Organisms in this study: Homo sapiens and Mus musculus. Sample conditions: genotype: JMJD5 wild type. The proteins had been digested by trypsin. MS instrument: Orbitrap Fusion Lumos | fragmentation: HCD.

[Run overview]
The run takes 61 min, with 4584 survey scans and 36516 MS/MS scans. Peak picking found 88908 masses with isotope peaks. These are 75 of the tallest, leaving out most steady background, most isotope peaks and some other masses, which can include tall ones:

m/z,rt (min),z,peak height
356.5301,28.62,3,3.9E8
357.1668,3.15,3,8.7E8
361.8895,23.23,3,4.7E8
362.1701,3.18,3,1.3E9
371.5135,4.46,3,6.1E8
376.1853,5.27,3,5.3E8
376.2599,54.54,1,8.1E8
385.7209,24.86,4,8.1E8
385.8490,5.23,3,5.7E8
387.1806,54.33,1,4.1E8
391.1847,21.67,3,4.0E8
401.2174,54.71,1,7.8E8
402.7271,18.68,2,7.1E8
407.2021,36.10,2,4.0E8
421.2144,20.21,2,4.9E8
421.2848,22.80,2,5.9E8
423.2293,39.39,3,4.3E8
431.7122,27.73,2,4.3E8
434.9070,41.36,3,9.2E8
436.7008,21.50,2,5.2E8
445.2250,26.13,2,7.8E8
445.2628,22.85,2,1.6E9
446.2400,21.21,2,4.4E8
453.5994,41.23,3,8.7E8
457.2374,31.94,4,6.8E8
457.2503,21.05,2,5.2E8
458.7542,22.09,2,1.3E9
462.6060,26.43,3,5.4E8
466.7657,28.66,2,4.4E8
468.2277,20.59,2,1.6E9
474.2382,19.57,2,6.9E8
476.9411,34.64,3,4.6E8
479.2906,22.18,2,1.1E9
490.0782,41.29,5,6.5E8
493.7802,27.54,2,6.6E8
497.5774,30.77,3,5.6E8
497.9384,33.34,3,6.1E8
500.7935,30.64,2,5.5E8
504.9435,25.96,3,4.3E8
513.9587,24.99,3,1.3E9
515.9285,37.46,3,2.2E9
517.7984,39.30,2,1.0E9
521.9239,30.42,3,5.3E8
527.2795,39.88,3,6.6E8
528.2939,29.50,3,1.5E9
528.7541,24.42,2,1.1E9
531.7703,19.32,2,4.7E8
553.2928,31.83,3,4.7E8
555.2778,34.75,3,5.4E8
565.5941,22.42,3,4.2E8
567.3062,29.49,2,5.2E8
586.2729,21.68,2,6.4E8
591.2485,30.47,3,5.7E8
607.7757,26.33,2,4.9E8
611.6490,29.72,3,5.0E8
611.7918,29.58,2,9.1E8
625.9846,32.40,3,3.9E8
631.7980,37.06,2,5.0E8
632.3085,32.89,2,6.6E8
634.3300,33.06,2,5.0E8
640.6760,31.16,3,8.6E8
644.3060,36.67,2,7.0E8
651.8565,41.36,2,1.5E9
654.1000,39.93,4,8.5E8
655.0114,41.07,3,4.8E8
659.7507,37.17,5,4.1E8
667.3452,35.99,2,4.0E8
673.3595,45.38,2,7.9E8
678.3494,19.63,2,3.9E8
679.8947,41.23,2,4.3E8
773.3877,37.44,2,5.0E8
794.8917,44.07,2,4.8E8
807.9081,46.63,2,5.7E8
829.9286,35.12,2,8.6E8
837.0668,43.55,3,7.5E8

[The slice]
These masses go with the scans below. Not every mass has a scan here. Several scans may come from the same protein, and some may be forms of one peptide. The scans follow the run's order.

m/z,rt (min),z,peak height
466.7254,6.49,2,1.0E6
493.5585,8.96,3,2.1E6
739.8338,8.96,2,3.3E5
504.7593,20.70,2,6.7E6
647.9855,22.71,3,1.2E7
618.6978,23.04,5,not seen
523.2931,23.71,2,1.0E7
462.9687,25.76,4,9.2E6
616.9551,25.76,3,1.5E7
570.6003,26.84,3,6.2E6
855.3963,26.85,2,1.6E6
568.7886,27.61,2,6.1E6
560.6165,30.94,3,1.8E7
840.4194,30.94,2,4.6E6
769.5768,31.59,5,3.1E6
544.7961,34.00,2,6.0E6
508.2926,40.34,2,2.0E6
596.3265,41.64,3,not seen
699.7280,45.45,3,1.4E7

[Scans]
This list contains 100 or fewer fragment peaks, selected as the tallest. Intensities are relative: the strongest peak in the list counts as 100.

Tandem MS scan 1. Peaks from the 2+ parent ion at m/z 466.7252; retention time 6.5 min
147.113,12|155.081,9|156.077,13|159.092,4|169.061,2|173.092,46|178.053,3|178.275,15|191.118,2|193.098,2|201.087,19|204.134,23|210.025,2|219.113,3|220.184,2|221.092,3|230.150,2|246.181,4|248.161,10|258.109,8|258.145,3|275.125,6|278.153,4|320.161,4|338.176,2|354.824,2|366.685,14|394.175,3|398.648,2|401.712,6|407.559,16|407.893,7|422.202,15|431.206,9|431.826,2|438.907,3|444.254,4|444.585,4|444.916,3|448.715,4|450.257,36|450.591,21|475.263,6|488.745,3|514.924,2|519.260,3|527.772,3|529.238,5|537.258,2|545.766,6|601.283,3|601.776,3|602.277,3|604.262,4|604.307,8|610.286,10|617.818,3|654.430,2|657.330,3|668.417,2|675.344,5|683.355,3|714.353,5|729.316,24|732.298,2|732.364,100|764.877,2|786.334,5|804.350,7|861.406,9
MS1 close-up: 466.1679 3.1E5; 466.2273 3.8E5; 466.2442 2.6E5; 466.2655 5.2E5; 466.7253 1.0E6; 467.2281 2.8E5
Annotation: y1 at 147.113; a2 at 173.092; b2 at 201.087; y2 at 204.134; b3 at 258.109; y6^2 at 338.176; y7^2 at 366.685; y8-18^2 at 422.202; y8^2 at 431.206; y4 at 475.263; y5 at 604.307; y6-18 at 657.330; y6 at 675.344; y7-18 at 714.353; b7 at 729.316; y7 at 732.364; b8 at 786.334; y8 at 861.406
Best hit: AEGAERDGK [firm, 99%]
Protein: Coatomer subunit beta' (COPB2, P35606)

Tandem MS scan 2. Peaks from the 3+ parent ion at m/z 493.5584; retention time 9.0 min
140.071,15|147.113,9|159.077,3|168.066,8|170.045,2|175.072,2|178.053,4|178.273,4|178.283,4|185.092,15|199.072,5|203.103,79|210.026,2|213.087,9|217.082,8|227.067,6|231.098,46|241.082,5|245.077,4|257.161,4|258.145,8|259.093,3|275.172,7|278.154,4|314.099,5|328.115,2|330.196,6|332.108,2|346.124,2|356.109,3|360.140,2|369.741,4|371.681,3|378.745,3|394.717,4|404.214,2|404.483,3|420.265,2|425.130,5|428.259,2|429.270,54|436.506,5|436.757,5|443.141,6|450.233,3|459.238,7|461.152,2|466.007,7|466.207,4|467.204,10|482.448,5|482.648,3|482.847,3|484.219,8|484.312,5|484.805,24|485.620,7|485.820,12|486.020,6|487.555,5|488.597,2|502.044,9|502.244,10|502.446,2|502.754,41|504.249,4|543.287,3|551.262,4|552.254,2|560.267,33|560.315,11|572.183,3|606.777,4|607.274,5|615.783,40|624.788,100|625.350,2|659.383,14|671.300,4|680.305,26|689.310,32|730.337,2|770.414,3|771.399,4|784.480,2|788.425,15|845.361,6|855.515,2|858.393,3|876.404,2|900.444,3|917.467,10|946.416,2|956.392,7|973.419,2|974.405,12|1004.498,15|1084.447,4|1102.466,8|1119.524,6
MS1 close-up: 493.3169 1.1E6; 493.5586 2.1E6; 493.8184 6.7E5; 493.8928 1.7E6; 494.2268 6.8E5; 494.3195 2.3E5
Annotation: y1 at 147.113; internal SE-18 at 199.072; a2 at 203.103; b2-18 at 213.087; internal SE at 217.082; internal ED-18 at 227.067; b2 at 231.098; internal EE-18 at 241.082; internal ED at 245.077; y2-18 at 257.161; y2-17 at 258.145; internal EE at 259.093; y2 at 275.172; internal EDS-18 at 314.099; internal SEE-18 at 328.115; y5^2 at 330.196; internal EDS at 332.108; internal SEE at 346.124; b3 at 360.140; y6^2 at 394.717; y3 at 404.214; y7-18^2 at 450.233; y7^2 at 459.238; internal EEDS at 461.152; p-18^3 at 487.555; y8^2 at 502.754; y4-17 at 543.287; y9-18^2 at 551.262; y9^2 at 560.267; y4 at 560.315; y10-18^2 at 615.783; y10^2 at 624.788; y5 at 659.383; y11-18^2 at 680.305; y11^2 at 689.310; y6-18 at 770.414; y6-17 at 771.399; y6 at 788.425; y7-17 at 900.444; y7 at 917.467; y8 at 1004.498; y9 at 1119.524
Best hit: TEEDSEEVREQK [firm, 99%]
Protein: Hsp90 co-chaperone Cdc37 (CDC37, Q16543)

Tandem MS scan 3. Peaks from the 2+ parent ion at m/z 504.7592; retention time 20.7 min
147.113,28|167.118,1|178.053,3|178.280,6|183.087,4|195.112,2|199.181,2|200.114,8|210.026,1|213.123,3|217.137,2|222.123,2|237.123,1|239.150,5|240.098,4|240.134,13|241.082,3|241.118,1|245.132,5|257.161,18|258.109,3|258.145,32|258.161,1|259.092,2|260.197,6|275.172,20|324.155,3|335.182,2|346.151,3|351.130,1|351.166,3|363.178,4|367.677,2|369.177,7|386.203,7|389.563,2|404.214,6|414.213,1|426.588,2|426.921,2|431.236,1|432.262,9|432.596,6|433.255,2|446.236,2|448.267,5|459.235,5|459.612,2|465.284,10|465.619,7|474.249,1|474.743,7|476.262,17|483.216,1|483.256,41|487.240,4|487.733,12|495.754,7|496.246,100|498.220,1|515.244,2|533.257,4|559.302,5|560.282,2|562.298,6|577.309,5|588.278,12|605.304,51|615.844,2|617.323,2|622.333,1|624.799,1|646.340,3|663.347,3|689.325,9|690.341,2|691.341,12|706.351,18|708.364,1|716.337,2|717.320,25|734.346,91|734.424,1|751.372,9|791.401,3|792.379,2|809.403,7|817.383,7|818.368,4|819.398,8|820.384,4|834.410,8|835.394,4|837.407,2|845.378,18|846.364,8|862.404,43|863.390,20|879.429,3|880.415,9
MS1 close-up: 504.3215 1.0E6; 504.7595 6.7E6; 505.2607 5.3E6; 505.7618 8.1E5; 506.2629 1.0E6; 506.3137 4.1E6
Annotation: y1 at 147.113; b1 at 200.114; internal EQ-18 at 240.098; internal EE-18 at 241.082; y2-18 at 257.161; internal EQ at 258.109; y2-17 at 258.145; internal EE at 259.092; y2 at 275.172; a2 at 335.182; b2-17 at 346.151; b2 at 363.178; b5^2 at 367.677; y3-18 at 386.203; y3 at 404.214; a3 at 448.267; b3-17 at 459.235; b3 at 476.262; p-18^2 at 495.754; p-17^2 at 496.246; y4-18 at 515.244; y4 at 533.257; a4 at 577.309; b4-17 at 588.278; b4 at 605.304; y5 at 646.340; a5 at 706.351; b5-18 at 716.337; b5-17 at 717.320; b5 at 734.346; y6-17 at 792.379; y6 at 809.403; a6 at 834.410; b6-17 at 845.378; b6 at 862.404
Best hit: (carb)-RYLEEQK [good, 90%]
Protein: Thyroid hormone receptor-associated protein 3 (THRAP3, Q9Y2W1)

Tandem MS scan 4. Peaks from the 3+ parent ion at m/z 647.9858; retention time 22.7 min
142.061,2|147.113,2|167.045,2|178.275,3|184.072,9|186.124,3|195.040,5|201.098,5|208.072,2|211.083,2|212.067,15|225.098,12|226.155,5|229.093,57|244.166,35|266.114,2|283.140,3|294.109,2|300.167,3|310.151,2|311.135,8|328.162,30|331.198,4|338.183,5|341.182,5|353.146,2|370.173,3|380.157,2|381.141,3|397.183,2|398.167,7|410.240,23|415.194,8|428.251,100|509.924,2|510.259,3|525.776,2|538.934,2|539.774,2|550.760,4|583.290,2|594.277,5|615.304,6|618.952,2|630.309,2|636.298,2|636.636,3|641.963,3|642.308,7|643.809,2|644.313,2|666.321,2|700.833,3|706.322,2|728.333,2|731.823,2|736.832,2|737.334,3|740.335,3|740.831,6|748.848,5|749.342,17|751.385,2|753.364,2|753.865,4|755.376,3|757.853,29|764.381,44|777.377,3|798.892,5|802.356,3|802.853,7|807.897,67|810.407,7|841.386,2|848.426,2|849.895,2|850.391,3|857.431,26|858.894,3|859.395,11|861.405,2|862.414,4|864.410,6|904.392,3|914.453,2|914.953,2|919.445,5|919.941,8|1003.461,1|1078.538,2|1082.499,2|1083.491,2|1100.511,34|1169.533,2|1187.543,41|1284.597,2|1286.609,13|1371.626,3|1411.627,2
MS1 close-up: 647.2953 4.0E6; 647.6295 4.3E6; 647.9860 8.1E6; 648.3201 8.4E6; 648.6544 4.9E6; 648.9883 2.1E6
Annotation: y1 at 147.113; a2 at 201.098; b2-18 at 211.083; b2-17 at 212.067; internal SH at 225.098; y2-18 at 226.155; b2 at 229.093; y2 at 244.166; a3 at 300.167; b3-18 at 310.151; b3-17 at 311.135; b3 at 328.162; y3 at 331.198; b4-18 at 397.183; b4-17 at 398.167; y4-18 at 410.240; b4 at 415.194; y4 at 428.251; y15^3 at 538.934; b10^2 at 539.774; b11^2 at 583.290; y6 at 630.309; p-17^3 at 642.308; y12^2 at 666.321; b14-18^2 at 748.848; b14-17^2 at 749.342; y14-18^2 at 755.376; b14^2 at 757.853; y14^2 at 764.381; y7 at 777.377; y15-18^2 at 798.892; y15^2 at 807.897; b16-17^2 at 841.386; y16-18^2 at 848.426; b16^2 at 849.895; b16^2+i at 850.391; y16^2 at 857.431; y8 at 864.410; y17^2 at 914.453; y17^2+i at 914.953; b10 at 1078.538
Best hit: NNVSPVSRSHSFSDPSPK [firm, 99%]
Protein: Isoform 5 of Mitogen-activated protein kinase kinase kinase kinase 4 (MAP4K4, O95819-5) (or a close relative)

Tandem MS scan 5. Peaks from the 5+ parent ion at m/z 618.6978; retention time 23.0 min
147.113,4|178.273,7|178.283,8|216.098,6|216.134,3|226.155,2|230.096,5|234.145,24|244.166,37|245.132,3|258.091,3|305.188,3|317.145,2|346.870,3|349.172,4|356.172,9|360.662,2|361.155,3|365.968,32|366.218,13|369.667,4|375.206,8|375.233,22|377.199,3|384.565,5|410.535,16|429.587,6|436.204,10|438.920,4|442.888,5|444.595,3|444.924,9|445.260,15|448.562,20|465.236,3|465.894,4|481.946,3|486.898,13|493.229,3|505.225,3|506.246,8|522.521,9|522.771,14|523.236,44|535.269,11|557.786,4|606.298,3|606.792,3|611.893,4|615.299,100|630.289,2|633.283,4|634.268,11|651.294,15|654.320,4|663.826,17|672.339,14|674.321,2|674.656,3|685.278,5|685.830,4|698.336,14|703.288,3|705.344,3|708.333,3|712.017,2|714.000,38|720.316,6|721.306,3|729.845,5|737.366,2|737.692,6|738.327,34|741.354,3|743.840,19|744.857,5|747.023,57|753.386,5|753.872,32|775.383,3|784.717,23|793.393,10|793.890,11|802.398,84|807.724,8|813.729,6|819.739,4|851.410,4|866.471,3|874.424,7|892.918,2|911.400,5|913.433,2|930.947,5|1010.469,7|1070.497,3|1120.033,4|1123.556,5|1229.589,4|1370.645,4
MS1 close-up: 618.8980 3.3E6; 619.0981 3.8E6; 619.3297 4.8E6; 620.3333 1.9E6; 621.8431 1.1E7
Annotation: y1 at 147.113; internal SQ at 216.098; y2-18 at 216.134; internal PC(cam)-28 at 230.096; y2 at 234.145; internal PC(cam) at 258.091; y6-18^2 at 317.145; y3 at 349.172; b3 at 356.172; y7-18^2 at 360.662; y7-17^2 at 361.155; y7^2 at 369.667; b10^3 at 410.535; y4 at 436.204; b11^3 at 442.888; a4 at 465.236; b4 at 493.229; y5-18 at 505.225; y5 at 523.236; y15^3 at 535.269; b9^2 at 557.786; b10-18^2 at 606.298; b10-17^2 at 606.792; b10^2 at 615.299; b5 at 630.289; y6-18 at 633.283; y6-17 at 634.268; y6 at 651.294; internal PPSRSE at 654.320; b11^2 at 663.826; y13^2 at 705.344; b18^3 at 714.000; y7-18 at 720.316; y7-17 at 721.306; y7 at 738.327; b12^2 at 743.840; b19^3 at 747.023; y14^2 at 753.872; b20^3 at 784.717; y15-18^2 at 793.393; y15-17^2 at 793.890; y15^2 at 802.398; b21^3 at 813.729; y8 at 851.410; y17^2 at 930.947; b18^2 at 1070.497; b19^2 at 1120.033; b10 at 1229.589
Best hit: FAHHHLRSQDPC(cam)PPSRSEVLSQSSDSK [firm, 99%]
Protein: Isoform 5 of Mitogen-activated protein kinase kinase kinase kinase 4 (MAP4K4, O95819-5) (or a close relative)

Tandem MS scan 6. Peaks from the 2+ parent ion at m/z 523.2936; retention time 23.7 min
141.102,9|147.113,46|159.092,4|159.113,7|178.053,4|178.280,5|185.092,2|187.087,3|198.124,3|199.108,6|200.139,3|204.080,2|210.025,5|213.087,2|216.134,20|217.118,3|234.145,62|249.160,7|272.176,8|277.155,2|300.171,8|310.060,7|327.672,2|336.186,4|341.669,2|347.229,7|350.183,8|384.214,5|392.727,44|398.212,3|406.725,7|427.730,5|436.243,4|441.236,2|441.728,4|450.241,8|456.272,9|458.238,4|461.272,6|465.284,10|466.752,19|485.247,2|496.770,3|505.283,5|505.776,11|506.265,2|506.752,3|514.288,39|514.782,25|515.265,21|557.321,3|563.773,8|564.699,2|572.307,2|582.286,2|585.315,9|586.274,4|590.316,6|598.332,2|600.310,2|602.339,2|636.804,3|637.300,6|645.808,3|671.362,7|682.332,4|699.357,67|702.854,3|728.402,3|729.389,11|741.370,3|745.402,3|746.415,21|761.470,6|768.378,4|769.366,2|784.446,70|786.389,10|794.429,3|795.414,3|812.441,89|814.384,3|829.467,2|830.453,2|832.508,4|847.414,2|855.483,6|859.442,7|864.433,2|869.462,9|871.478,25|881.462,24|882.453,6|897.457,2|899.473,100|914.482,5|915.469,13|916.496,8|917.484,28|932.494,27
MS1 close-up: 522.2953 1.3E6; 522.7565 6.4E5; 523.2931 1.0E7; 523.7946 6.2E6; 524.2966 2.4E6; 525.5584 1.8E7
Annotation: y1 at 147.113; immonium W at 159.092; y2-18 at 216.134; y2-17 at 217.118; y2 at 234.145; a2 at 272.176; b2 at 300.171; b5-17^2 at 341.669; y3 at 347.229; b5^2 at 350.183; b6-17^2 at 398.212; b6^2 at 406.725; b7-18^2 at 441.236; b7-17^2 at 441.728; b7^2 at 450.241; b3 at 456.272; y7-17^2 at 458.238; y4 at 461.272; y7^2 at 466.752; p-18^2 at 514.288; p-17^2 at 514.782; a4 at 557.321; y5-18 at 572.307; b4 at 585.315; internal WREN at 586.274; y5 at 590.316; a5 at 671.362; b5-17 at 682.332; b5 at 699.357; y6-18 at 728.402; y6-17 at 729.389; y6 at 746.415; a6 at 784.446; b6-18 at 794.429; b6-17 at 795.414; b6 at 812.441; a7 at 871.478; b7-18 at 881.462; b7-17 at 882.453; b7 at 899.473; y7-18 at 914.482; y7-17 at 915.469; y7 at 932.494
Best hit: LWRENLSK [firm, 99%]
Protein: Coatomer subunit beta' (COPB2, P35606)

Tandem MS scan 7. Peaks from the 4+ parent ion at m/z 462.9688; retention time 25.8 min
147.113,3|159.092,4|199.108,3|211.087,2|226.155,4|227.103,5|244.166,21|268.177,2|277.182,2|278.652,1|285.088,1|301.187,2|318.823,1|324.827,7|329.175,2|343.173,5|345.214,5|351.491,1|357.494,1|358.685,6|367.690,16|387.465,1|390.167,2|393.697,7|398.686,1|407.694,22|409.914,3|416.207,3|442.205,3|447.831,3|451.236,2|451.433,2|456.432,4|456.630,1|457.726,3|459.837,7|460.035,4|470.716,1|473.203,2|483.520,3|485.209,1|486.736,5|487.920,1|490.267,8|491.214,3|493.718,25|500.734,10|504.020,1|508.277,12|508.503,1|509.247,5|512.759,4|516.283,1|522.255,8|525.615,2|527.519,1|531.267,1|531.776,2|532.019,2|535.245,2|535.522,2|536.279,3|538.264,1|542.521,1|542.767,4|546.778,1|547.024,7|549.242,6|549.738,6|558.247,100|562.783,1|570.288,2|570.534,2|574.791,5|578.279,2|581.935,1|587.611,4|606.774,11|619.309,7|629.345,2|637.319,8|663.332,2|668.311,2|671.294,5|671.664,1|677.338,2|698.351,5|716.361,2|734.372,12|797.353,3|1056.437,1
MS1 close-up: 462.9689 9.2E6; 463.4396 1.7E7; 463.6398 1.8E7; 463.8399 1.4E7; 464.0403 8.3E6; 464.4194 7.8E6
Annotation: y1 at 147.113; immonium W at 159.092; internal TP at 199.108; y2-18 at 226.155; internal PE at 227.103; y2 at 244.166; b4^2 at 278.652; b5^2 at 343.173; y3 at 345.214; y6-18^2 at 358.685; y6^2 at 367.690; internal PEY at 390.167; b6-18^2 at 398.686; b6^2 at 407.694; y4-18 at 490.267; internal PEYT at 491.214; b7^2 at 500.734; y4 at 508.277; b8-18^2 at 549.242; b8-17^2 at 549.738; b8^2 at 558.247; b9^2 at 606.774; y5-18 at 619.309; y5 at 637.319; b5-17 at 668.311; b10^2 at 671.294; y6-18 at 716.361; y6 at 734.372; b6-17 at 797.353
Best hit: RNREEEWDPEYTPK [firm, 99%]
Protein: Thyroid hormone receptor-associated protein 3 (THRAP3, Q9Y2W1)

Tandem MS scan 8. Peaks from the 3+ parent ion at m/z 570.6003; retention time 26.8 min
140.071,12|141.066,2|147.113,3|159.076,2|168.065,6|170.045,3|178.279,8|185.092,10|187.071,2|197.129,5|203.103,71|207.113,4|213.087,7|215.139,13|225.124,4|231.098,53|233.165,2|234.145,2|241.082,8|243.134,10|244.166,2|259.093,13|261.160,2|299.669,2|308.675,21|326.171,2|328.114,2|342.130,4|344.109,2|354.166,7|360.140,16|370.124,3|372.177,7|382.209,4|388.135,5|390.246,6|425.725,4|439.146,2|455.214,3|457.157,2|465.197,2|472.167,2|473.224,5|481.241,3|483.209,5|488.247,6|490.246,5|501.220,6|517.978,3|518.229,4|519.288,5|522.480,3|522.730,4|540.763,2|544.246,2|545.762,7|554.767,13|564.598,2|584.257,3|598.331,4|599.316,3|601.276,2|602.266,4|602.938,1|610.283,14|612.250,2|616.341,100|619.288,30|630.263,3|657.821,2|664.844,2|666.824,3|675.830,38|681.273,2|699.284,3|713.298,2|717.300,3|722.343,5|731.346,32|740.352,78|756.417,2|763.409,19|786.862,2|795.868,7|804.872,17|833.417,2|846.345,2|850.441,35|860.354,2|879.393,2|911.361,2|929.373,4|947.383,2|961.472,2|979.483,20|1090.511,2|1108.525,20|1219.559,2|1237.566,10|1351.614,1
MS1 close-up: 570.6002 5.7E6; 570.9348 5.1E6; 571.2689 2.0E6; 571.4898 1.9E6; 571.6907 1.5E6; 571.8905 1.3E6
Annotation: y1 at 147.113; a2 at 203.103; b2-18 at 213.087; internal EL-28 at 215.139; internal EL-18 at 225.124; b2 at 231.098; y2 at 234.145; internal EE-18 at 241.082; internal EL at 243.134; internal EE at 259.093; y5-18^2 at 299.669; y5^2 at 308.675; b3-18 at 342.130; internal EEL-18 at 354.166; b3 at 360.140; internal EEE-18 at 370.124; internal EEL at 372.177; y6^2 at 382.209; internal EEE at 388.135; y3 at 390.246; y7^2 at 425.725; b4-18 at 455.214; b4 at 473.224; y8-18^2 at 481.241; y8^2 at 490.246; internal EELE at 501.220; y4 at 519.288; y9-18^2 at 545.762; y9^2 at 554.767; p-18^3 at 564.598; b5-18 at 584.257; y5-18 at 598.331; y5-17 at 599.316; b5 at 602.266; y10-18^2 at 610.283; y5 at 616.341; y10^2 at 619.288; y11-18^2 at 666.824; y11^2 at 675.830; b6-18 at 713.298; y12-18^2 at 731.346; y12^2 at 740.352; y6 at 763.409; y13-18^2 at 795.868; y13^2 at 804.872; y7-17 at 833.417; y7 at 850.441; b7 at 860.354; b8-18 at 929.373; b8 at 947.383; y8-18 at 961.472; y8 at 979.483; y9-18 at 1090.511; y9 at 1108.525; y10-18 at 1219.559; y10 at 1237.566
Best hit: TEELEEESFPERSK [firm, 99%]
Protein: Thyroid hormone receptor-associated protein 3 (THRAP3, Q9Y2W1)

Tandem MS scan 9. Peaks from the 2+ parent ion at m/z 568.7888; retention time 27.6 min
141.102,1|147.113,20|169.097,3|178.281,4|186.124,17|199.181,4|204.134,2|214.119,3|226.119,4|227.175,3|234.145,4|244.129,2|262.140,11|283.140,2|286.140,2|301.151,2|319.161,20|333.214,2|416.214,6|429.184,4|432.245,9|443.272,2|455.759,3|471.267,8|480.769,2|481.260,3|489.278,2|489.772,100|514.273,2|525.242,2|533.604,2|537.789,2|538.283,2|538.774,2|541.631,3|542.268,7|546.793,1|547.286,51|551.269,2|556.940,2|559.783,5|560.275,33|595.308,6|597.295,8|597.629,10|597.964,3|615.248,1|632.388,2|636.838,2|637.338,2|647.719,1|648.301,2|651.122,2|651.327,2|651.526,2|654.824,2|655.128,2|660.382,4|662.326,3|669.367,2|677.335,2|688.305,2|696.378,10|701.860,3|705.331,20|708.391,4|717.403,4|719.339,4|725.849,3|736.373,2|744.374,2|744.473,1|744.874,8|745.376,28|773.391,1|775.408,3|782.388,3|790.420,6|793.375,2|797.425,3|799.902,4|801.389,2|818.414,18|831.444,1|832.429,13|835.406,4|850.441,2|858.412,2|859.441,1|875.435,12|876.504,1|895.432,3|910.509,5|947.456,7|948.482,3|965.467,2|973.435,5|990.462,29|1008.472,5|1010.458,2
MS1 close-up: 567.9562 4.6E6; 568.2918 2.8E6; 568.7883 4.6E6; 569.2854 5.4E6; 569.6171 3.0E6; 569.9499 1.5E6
Annotation: y1 at 147.113; y2-18 at 244.129; y2 at 262.140; internal LGD at 286.140; y3-18 at 301.151; y3 at 319.161; b3 at 429.184; y4 at 432.245; y8-18^2 at 480.769; y8-17^2 at 481.260; y8^2 at 489.772; a4 at 514.273; b4-17 at 525.242; b4 at 542.268; p-18^2 at 559.783; p-17^2 at 560.275; y5 at 595.308; a5 at 677.335; b5-17 at 688.305; b5 at 705.331; y6 at 708.391; a6 at 790.420; b6-17 at 801.389; b6 at 818.414; b7-17 at 858.412; b7 at 875.435; b8-17 at 973.435; b8 at 990.462
Best hit: (carb)-DNRLYLGDK [good, 90%]
Protein: Coatomer subunit beta' (COPB2, P35606)

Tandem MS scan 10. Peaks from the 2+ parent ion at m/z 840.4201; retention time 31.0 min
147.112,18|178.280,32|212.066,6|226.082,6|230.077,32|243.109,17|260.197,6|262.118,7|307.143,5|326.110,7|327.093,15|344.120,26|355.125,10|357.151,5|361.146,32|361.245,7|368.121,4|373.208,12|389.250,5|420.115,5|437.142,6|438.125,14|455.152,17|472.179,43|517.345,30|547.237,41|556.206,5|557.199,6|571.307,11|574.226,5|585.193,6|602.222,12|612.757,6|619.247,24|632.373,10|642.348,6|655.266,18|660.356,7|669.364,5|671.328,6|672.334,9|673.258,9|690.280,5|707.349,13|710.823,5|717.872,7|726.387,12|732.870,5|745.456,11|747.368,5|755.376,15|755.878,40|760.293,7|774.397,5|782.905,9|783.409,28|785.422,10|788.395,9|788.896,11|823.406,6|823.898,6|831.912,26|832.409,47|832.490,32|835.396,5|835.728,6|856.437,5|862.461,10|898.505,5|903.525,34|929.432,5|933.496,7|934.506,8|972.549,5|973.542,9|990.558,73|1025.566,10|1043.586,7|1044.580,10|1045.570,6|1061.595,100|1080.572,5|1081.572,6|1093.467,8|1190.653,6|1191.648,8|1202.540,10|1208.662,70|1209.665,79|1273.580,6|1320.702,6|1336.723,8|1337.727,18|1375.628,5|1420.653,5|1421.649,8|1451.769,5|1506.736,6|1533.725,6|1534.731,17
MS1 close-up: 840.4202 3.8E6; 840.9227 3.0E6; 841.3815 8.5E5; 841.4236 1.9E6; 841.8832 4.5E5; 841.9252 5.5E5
Annotation: y1 at 147.112; b2-18 at 212.066; b2 at 230.077; internal NQ at 243.109; y2 at 260.197; b3-18 at 326.110; b3-17 at 327.093; b3 at 344.120; internal NNQ at 357.151; y3 at 361.245; b4-17 at 455.152; b4 at 472.179; y4 at 517.345; b5-17 at 602.222; b5 at 619.247; y5 at 632.373; y12-17^2 at 660.356; b6-17 at 673.258; b6 at 690.280; b13^2 at 710.823; y6 at 745.456; b7-17 at 760.293; y14-17^2 at 774.397; y14^2 at 782.905; p-17^2 at 831.912; p-17^2+i at 832.409; y7 at 832.490; y8 at 903.525; y9-18 at 972.549; y9 at 990.558; y10-18 at 1043.586; y10 at 1061.595; y11-18 at 1190.653; y11 at 1208.662; y11+i at 1209.665; y12 at 1336.723; b13 at 1420.653; b13+i at 1421.649; b14 at 1533.725
Best hit: DNNQFASASLDRTIK [firm, 99%]
Protein: Coatomer subunit beta' (COPB2, P35606)

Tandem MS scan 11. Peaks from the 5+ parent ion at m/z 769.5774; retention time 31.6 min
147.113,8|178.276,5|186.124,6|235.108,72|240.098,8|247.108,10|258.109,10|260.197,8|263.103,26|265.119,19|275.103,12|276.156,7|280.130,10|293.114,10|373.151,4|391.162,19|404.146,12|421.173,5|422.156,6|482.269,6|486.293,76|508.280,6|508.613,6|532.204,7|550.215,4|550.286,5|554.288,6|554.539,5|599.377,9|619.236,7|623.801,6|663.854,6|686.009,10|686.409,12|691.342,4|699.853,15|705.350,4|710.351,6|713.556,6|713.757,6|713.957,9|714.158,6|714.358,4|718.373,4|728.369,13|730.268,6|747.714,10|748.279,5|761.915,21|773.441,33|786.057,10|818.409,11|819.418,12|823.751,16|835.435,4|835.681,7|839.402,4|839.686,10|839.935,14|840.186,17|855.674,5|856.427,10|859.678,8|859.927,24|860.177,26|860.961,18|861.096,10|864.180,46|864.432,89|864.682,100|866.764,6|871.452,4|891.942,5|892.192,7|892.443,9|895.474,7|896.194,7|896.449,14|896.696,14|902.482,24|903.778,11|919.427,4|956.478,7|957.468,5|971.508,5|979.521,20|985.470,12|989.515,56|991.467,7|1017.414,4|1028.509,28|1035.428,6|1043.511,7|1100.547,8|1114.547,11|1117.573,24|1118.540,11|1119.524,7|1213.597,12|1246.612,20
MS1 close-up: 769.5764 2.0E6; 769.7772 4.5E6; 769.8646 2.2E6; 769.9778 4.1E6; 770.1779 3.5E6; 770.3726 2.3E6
Annotation: y1 at 147.113; a2 at 235.108; b2 at 263.103; y2 at 276.156; b3-18 at 373.151; b3 at 391.162; y14^3 at 508.280; y14^3+i at 508.613; b11^2 at 623.801; y12^2 at 663.854; y19^3 at 686.009; y6 at 718.373; y21^3 at 747.714; y14^2 at 761.915; y22^3 at 786.057; y7 at 819.418; y23^3 at 823.751; y16^2 at 860.961; y24^3 at 866.764; y17-98^2 at 895.474; b8 at 919.427; y8 at 956.478; y19-98^2 at 979.521; y19^2 at 1028.509; y9 at 1043.511; y10 at 1114.547
Best hit: DFQPSRSTAQQELDGKPAS(ph)PTPVIVASHTANKEEK [good, 95%]
Protein: Coatomer subunit beta' (COPB2, P35606)

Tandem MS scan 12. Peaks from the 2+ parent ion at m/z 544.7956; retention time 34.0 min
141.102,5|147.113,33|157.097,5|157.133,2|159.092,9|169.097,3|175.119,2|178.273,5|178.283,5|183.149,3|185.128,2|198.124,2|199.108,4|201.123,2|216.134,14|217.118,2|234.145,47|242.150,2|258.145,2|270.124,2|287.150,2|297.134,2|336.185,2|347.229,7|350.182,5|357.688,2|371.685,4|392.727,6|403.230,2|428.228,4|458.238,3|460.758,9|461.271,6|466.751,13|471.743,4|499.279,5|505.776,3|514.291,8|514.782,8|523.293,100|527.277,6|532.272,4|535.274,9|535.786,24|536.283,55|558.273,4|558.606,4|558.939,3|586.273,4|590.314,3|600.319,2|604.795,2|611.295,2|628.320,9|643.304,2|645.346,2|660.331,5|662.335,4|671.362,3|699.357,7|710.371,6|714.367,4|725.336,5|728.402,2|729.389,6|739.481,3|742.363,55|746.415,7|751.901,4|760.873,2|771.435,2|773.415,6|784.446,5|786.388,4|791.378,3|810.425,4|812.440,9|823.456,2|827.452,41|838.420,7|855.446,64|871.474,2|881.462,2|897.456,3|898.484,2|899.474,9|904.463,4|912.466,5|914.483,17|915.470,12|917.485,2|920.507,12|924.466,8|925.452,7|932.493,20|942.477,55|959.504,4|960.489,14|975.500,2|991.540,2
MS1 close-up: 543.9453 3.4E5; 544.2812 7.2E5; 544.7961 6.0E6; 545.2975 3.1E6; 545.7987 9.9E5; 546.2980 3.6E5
Against scan 6, this peptide measures about 43.00 Da heavier. Shared peaks include that scan's y1, y2, y3, y4, y5, y6, y7 and y7^2. Moved by the same mass, divided by the ion's charge: scan 6's b3 to 499.279, b4 to 628.320, b5 to 742.363, b5^2 to 371.685, b6 to 855.446.
Annotation: y1 at 147.113; b1 at 157.097; immonium W at 159.092; internal LS at 201.123; y2-18 at 216.134; y2-17 at 217.118; y2 at 234.145; y5-17^2 at 287.150; y3 at 347.229; b5^2 at 371.685; b6^2 at 428.228; y7-17^2 at 458.238; y4 at 461.271; y7^2 at 466.751; b7^2 at 471.743; b3 at 499.279; p-18^2 at 535.786; p-17^2 at 536.283; internal WREN at 586.273; y5 at 590.314; b4-17 at 611.295; b4 at 628.320; a5 at 714.367; b5-17 at 725.336; y6-18 at 728.402; y6-17 at 729.389; b5 at 742.363; y6 at 746.415; a6 at 827.452; b6-17 at 838.420; b6 at 855.446; y7-18 at 914.483; y7-17 at 915.470; b7-18 at 924.466; b7-17 at 925.452; y7 at 932.493; b7 at 942.477
Best hit: (carb)-LWRENLSK [good, 90%]
Protein: Coatomer subunit beta' (COPB2, P35606)

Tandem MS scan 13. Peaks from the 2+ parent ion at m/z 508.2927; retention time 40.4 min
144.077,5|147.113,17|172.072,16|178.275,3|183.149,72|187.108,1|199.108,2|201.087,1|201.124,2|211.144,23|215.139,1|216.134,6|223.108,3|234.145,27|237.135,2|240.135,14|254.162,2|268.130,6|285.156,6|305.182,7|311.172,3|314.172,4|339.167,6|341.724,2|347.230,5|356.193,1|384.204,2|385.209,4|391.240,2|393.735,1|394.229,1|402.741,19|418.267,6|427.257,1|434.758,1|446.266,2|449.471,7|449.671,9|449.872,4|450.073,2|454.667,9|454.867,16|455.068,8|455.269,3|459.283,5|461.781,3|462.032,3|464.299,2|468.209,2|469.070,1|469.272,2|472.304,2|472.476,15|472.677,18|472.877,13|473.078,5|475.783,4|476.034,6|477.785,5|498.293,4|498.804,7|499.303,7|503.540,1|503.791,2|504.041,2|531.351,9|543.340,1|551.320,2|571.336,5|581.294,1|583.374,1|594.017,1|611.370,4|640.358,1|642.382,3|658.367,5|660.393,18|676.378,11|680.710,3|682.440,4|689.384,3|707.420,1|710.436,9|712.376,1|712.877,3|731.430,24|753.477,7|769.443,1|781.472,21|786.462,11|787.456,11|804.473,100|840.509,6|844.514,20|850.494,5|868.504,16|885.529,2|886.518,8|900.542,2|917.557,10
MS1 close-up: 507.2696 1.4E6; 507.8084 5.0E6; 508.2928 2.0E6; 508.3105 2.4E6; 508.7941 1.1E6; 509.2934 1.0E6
Annotation: a1 at 144.077; y1 at 147.113; b1 at 172.072; y4-17^2 at 201.124; y2-18 at 216.134; y2 at 234.145; b2-17 at 268.130; b2 at 285.156; internal LAE at 314.172; b3-17 at 339.167; y3 at 347.230; b3 at 356.193; internal AELA at 385.209; y4 at 418.267; internal LAEL at 427.257; b4-17 at 468.209; y5 at 531.351; b5-17 at 581.294; y6-18 at 642.382; y6 at 660.393; y7 at 731.430; y8 at 844.514
Best hit: (carb)-QLAELAISK [good, 85%]
Protein: Coatomer subunit beta' (COPB2, P35606)

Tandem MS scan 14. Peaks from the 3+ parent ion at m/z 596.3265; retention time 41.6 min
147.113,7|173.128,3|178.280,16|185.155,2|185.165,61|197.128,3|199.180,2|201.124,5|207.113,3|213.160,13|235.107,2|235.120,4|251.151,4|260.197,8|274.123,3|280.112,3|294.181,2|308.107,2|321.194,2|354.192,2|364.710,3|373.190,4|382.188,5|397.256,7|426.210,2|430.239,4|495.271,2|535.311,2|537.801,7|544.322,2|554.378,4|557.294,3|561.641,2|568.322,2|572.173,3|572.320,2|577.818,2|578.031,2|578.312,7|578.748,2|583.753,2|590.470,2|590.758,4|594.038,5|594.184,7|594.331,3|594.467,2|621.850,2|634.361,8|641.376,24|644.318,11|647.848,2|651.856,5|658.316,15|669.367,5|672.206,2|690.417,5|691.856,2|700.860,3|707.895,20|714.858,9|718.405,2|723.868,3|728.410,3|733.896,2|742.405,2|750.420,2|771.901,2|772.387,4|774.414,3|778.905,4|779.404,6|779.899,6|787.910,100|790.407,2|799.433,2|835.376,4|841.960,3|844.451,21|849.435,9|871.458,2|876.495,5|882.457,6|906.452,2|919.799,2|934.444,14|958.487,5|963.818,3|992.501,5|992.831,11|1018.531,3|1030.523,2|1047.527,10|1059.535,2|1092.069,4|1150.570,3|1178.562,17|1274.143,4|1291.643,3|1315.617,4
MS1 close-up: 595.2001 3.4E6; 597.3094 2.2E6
Annotation: y1 at 147.113; a2 at 185.165; internal VP at 197.128; b2 at 213.160; internal HL at 251.151; y2 at 260.197; internal IC(cam) at 274.123; internal C(cam)F-28 at 280.112; internal C(cam)F at 308.107; y5^2 at 321.194; b3 at 373.190; internal PFH at 382.188; y3 at 397.256; internal PFHL at 495.271; y4 at 544.322; y9^2 at 577.818; y10^2 at 634.361; y5 at 641.376; y11^2 at 707.895; y12-18^2 at 778.905; y12-17^2 at 779.404; y12-17^2+i at 779.899; y12^2 at 787.910; y13^2 at 844.451; b8 at 1047.527
Best hit: VIC(cam)FIEREVPFHLK [firm, 99%]
Protein: Protocadherin-9 (PCDH9, Q9HC56)

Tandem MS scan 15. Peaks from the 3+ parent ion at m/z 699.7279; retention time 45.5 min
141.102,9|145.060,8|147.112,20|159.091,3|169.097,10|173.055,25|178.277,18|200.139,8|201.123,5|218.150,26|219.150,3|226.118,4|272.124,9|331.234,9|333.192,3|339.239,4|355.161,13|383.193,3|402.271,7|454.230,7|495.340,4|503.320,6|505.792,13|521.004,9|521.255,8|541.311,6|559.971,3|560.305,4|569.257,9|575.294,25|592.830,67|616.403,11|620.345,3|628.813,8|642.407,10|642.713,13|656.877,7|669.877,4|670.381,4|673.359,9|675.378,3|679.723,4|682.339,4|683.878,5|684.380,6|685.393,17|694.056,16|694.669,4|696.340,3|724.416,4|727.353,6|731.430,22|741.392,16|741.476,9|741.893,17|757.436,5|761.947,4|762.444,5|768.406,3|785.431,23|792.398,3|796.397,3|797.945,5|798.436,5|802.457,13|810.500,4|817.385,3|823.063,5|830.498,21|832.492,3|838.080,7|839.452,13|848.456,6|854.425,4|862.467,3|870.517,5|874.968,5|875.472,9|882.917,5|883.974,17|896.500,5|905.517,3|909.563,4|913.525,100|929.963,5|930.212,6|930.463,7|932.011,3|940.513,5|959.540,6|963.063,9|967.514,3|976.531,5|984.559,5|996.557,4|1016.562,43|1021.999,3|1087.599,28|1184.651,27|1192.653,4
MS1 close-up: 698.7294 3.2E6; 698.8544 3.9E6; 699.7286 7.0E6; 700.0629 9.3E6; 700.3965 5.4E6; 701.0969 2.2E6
Annotation: internal PA-28 at 141.102; a1 at 145.060; y1 at 147.112; internal PA at 169.097; b1 at 173.055; y2-18 at 200.139; y2-17 at 201.123; y2 at 218.150; internal PAG at 226.118; b2 at 272.124; y3 at 331.234; internal PLK at 339.239; internal PAGE at 355.161; y4 at 402.271; internal PAGEV at 454.230; internal RPLK at 495.340; y5 at 503.320; b8^2 at 505.792; b9^2 at 541.311; internal PAGEVD at 569.257; b4 at 575.294; y12^2 at 592.830; y6 at 616.403; y13^2 at 656.877; b12^2 at 683.878; b12^2+i at 684.380; p-17^3 at 694.056; y7 at 731.430; b13^2 at 741.392; b13^2+i at 741.893; a6 at 757.436; y15^2 at 761.947; y15^2+i at 762.444; b6-17 at 768.406; b6 at 785.431; y8 at 830.498; b15-18^2 at 839.452; b15^2 at 848.456; b16-18^2 at 874.968; b16-18^2+i at 875.472; b16^2 at 883.974; b7-17 at 896.500; b7 at 913.525; b17-17^2 at 932.011; b17^2 at 940.513; y9 at 959.540; y18^2 at 963.063; b18-17^2 at 967.514; y10 at 1016.562; y11 at 1087.599; y12 at 1184.651
Best hit: (carb)-EVFRPLKPAGEVDLTALAK [good, 90%]
Protein: Isoform 5 of Mitogen-activated protein kinase kinase kinase kinase 4 (MAP4K4, O95819-5) (or a close relative)

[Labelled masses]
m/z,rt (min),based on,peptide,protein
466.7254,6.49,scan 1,AEGAERDGK,COPB2
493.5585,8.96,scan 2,TEEDSEEVREQK,CDC37
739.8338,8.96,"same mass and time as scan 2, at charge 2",TEEDSEEVREQK,CDC37
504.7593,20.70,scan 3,(carb)-RYLEEQK,THRAP3
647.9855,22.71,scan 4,NNVSPVSRSHSFSDPSPK,MAP4K4 (or a close relative)
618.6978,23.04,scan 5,FAHHHLRSQDPC(cam)PPSRSEVLSQSSDSK,MAP4K4 (or a close relative)
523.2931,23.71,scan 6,LWRENLSK,COPB2
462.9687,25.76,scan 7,RNREEEWDPEYTPK,THRAP3
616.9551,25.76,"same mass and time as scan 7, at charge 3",RNREEEWDPEYTPK,THRAP3
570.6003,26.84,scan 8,TEELEEESFPERSK,THRAP3
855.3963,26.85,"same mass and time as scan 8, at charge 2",TEELEEESFPERSK,THRAP3
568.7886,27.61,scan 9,(carb)-DNRLYLGDK,COPB2
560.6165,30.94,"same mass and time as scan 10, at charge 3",DNNQFASASLDRTIK,COPB2
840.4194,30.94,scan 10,DNNQFASASLDRTIK,COPB2
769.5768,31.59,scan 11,DFQPSRSTAQQELDGKPAS(ph)PTPVIVASHTANKEEK,COPB2
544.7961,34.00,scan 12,(carb)-LWRENLSK,COPB2
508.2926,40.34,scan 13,(carb)-QLAELAISK,COPB2
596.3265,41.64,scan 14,VIC(cam)FIEREVPFHLK,PCDH9
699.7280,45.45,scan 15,(carb)-EVFRPLKPAGEVDLTALAK,MAP4K4 (or a close relative)

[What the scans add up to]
- Scans 1, 6, 9, 10, 11, 12 and 13: 6 peptides of Coatomer subunit beta' (COPB2, P35606). These scans cover residues 154-168, 570-578, 672-680, 716-724, 772-779 and 841-875 of its 906 residues.
- Scans 3, 7 and 8: 3 peptides of Thyroid hormone receptor-associated protein 3 (THRAP3, Q9Y2W1). These scans cover residues 347-353, 487-500 and 863-876 of its 955 residues.
- Scans 4, 5 and 15: 3 peptides of Isoform 5 of Mitogen-activated protein kinase kinase kinase kinase 4 (MAP4K4, O95819-5). These scans cover residues 548-592 and 724-742 of its 1242 residues. Each could also come from a close relative.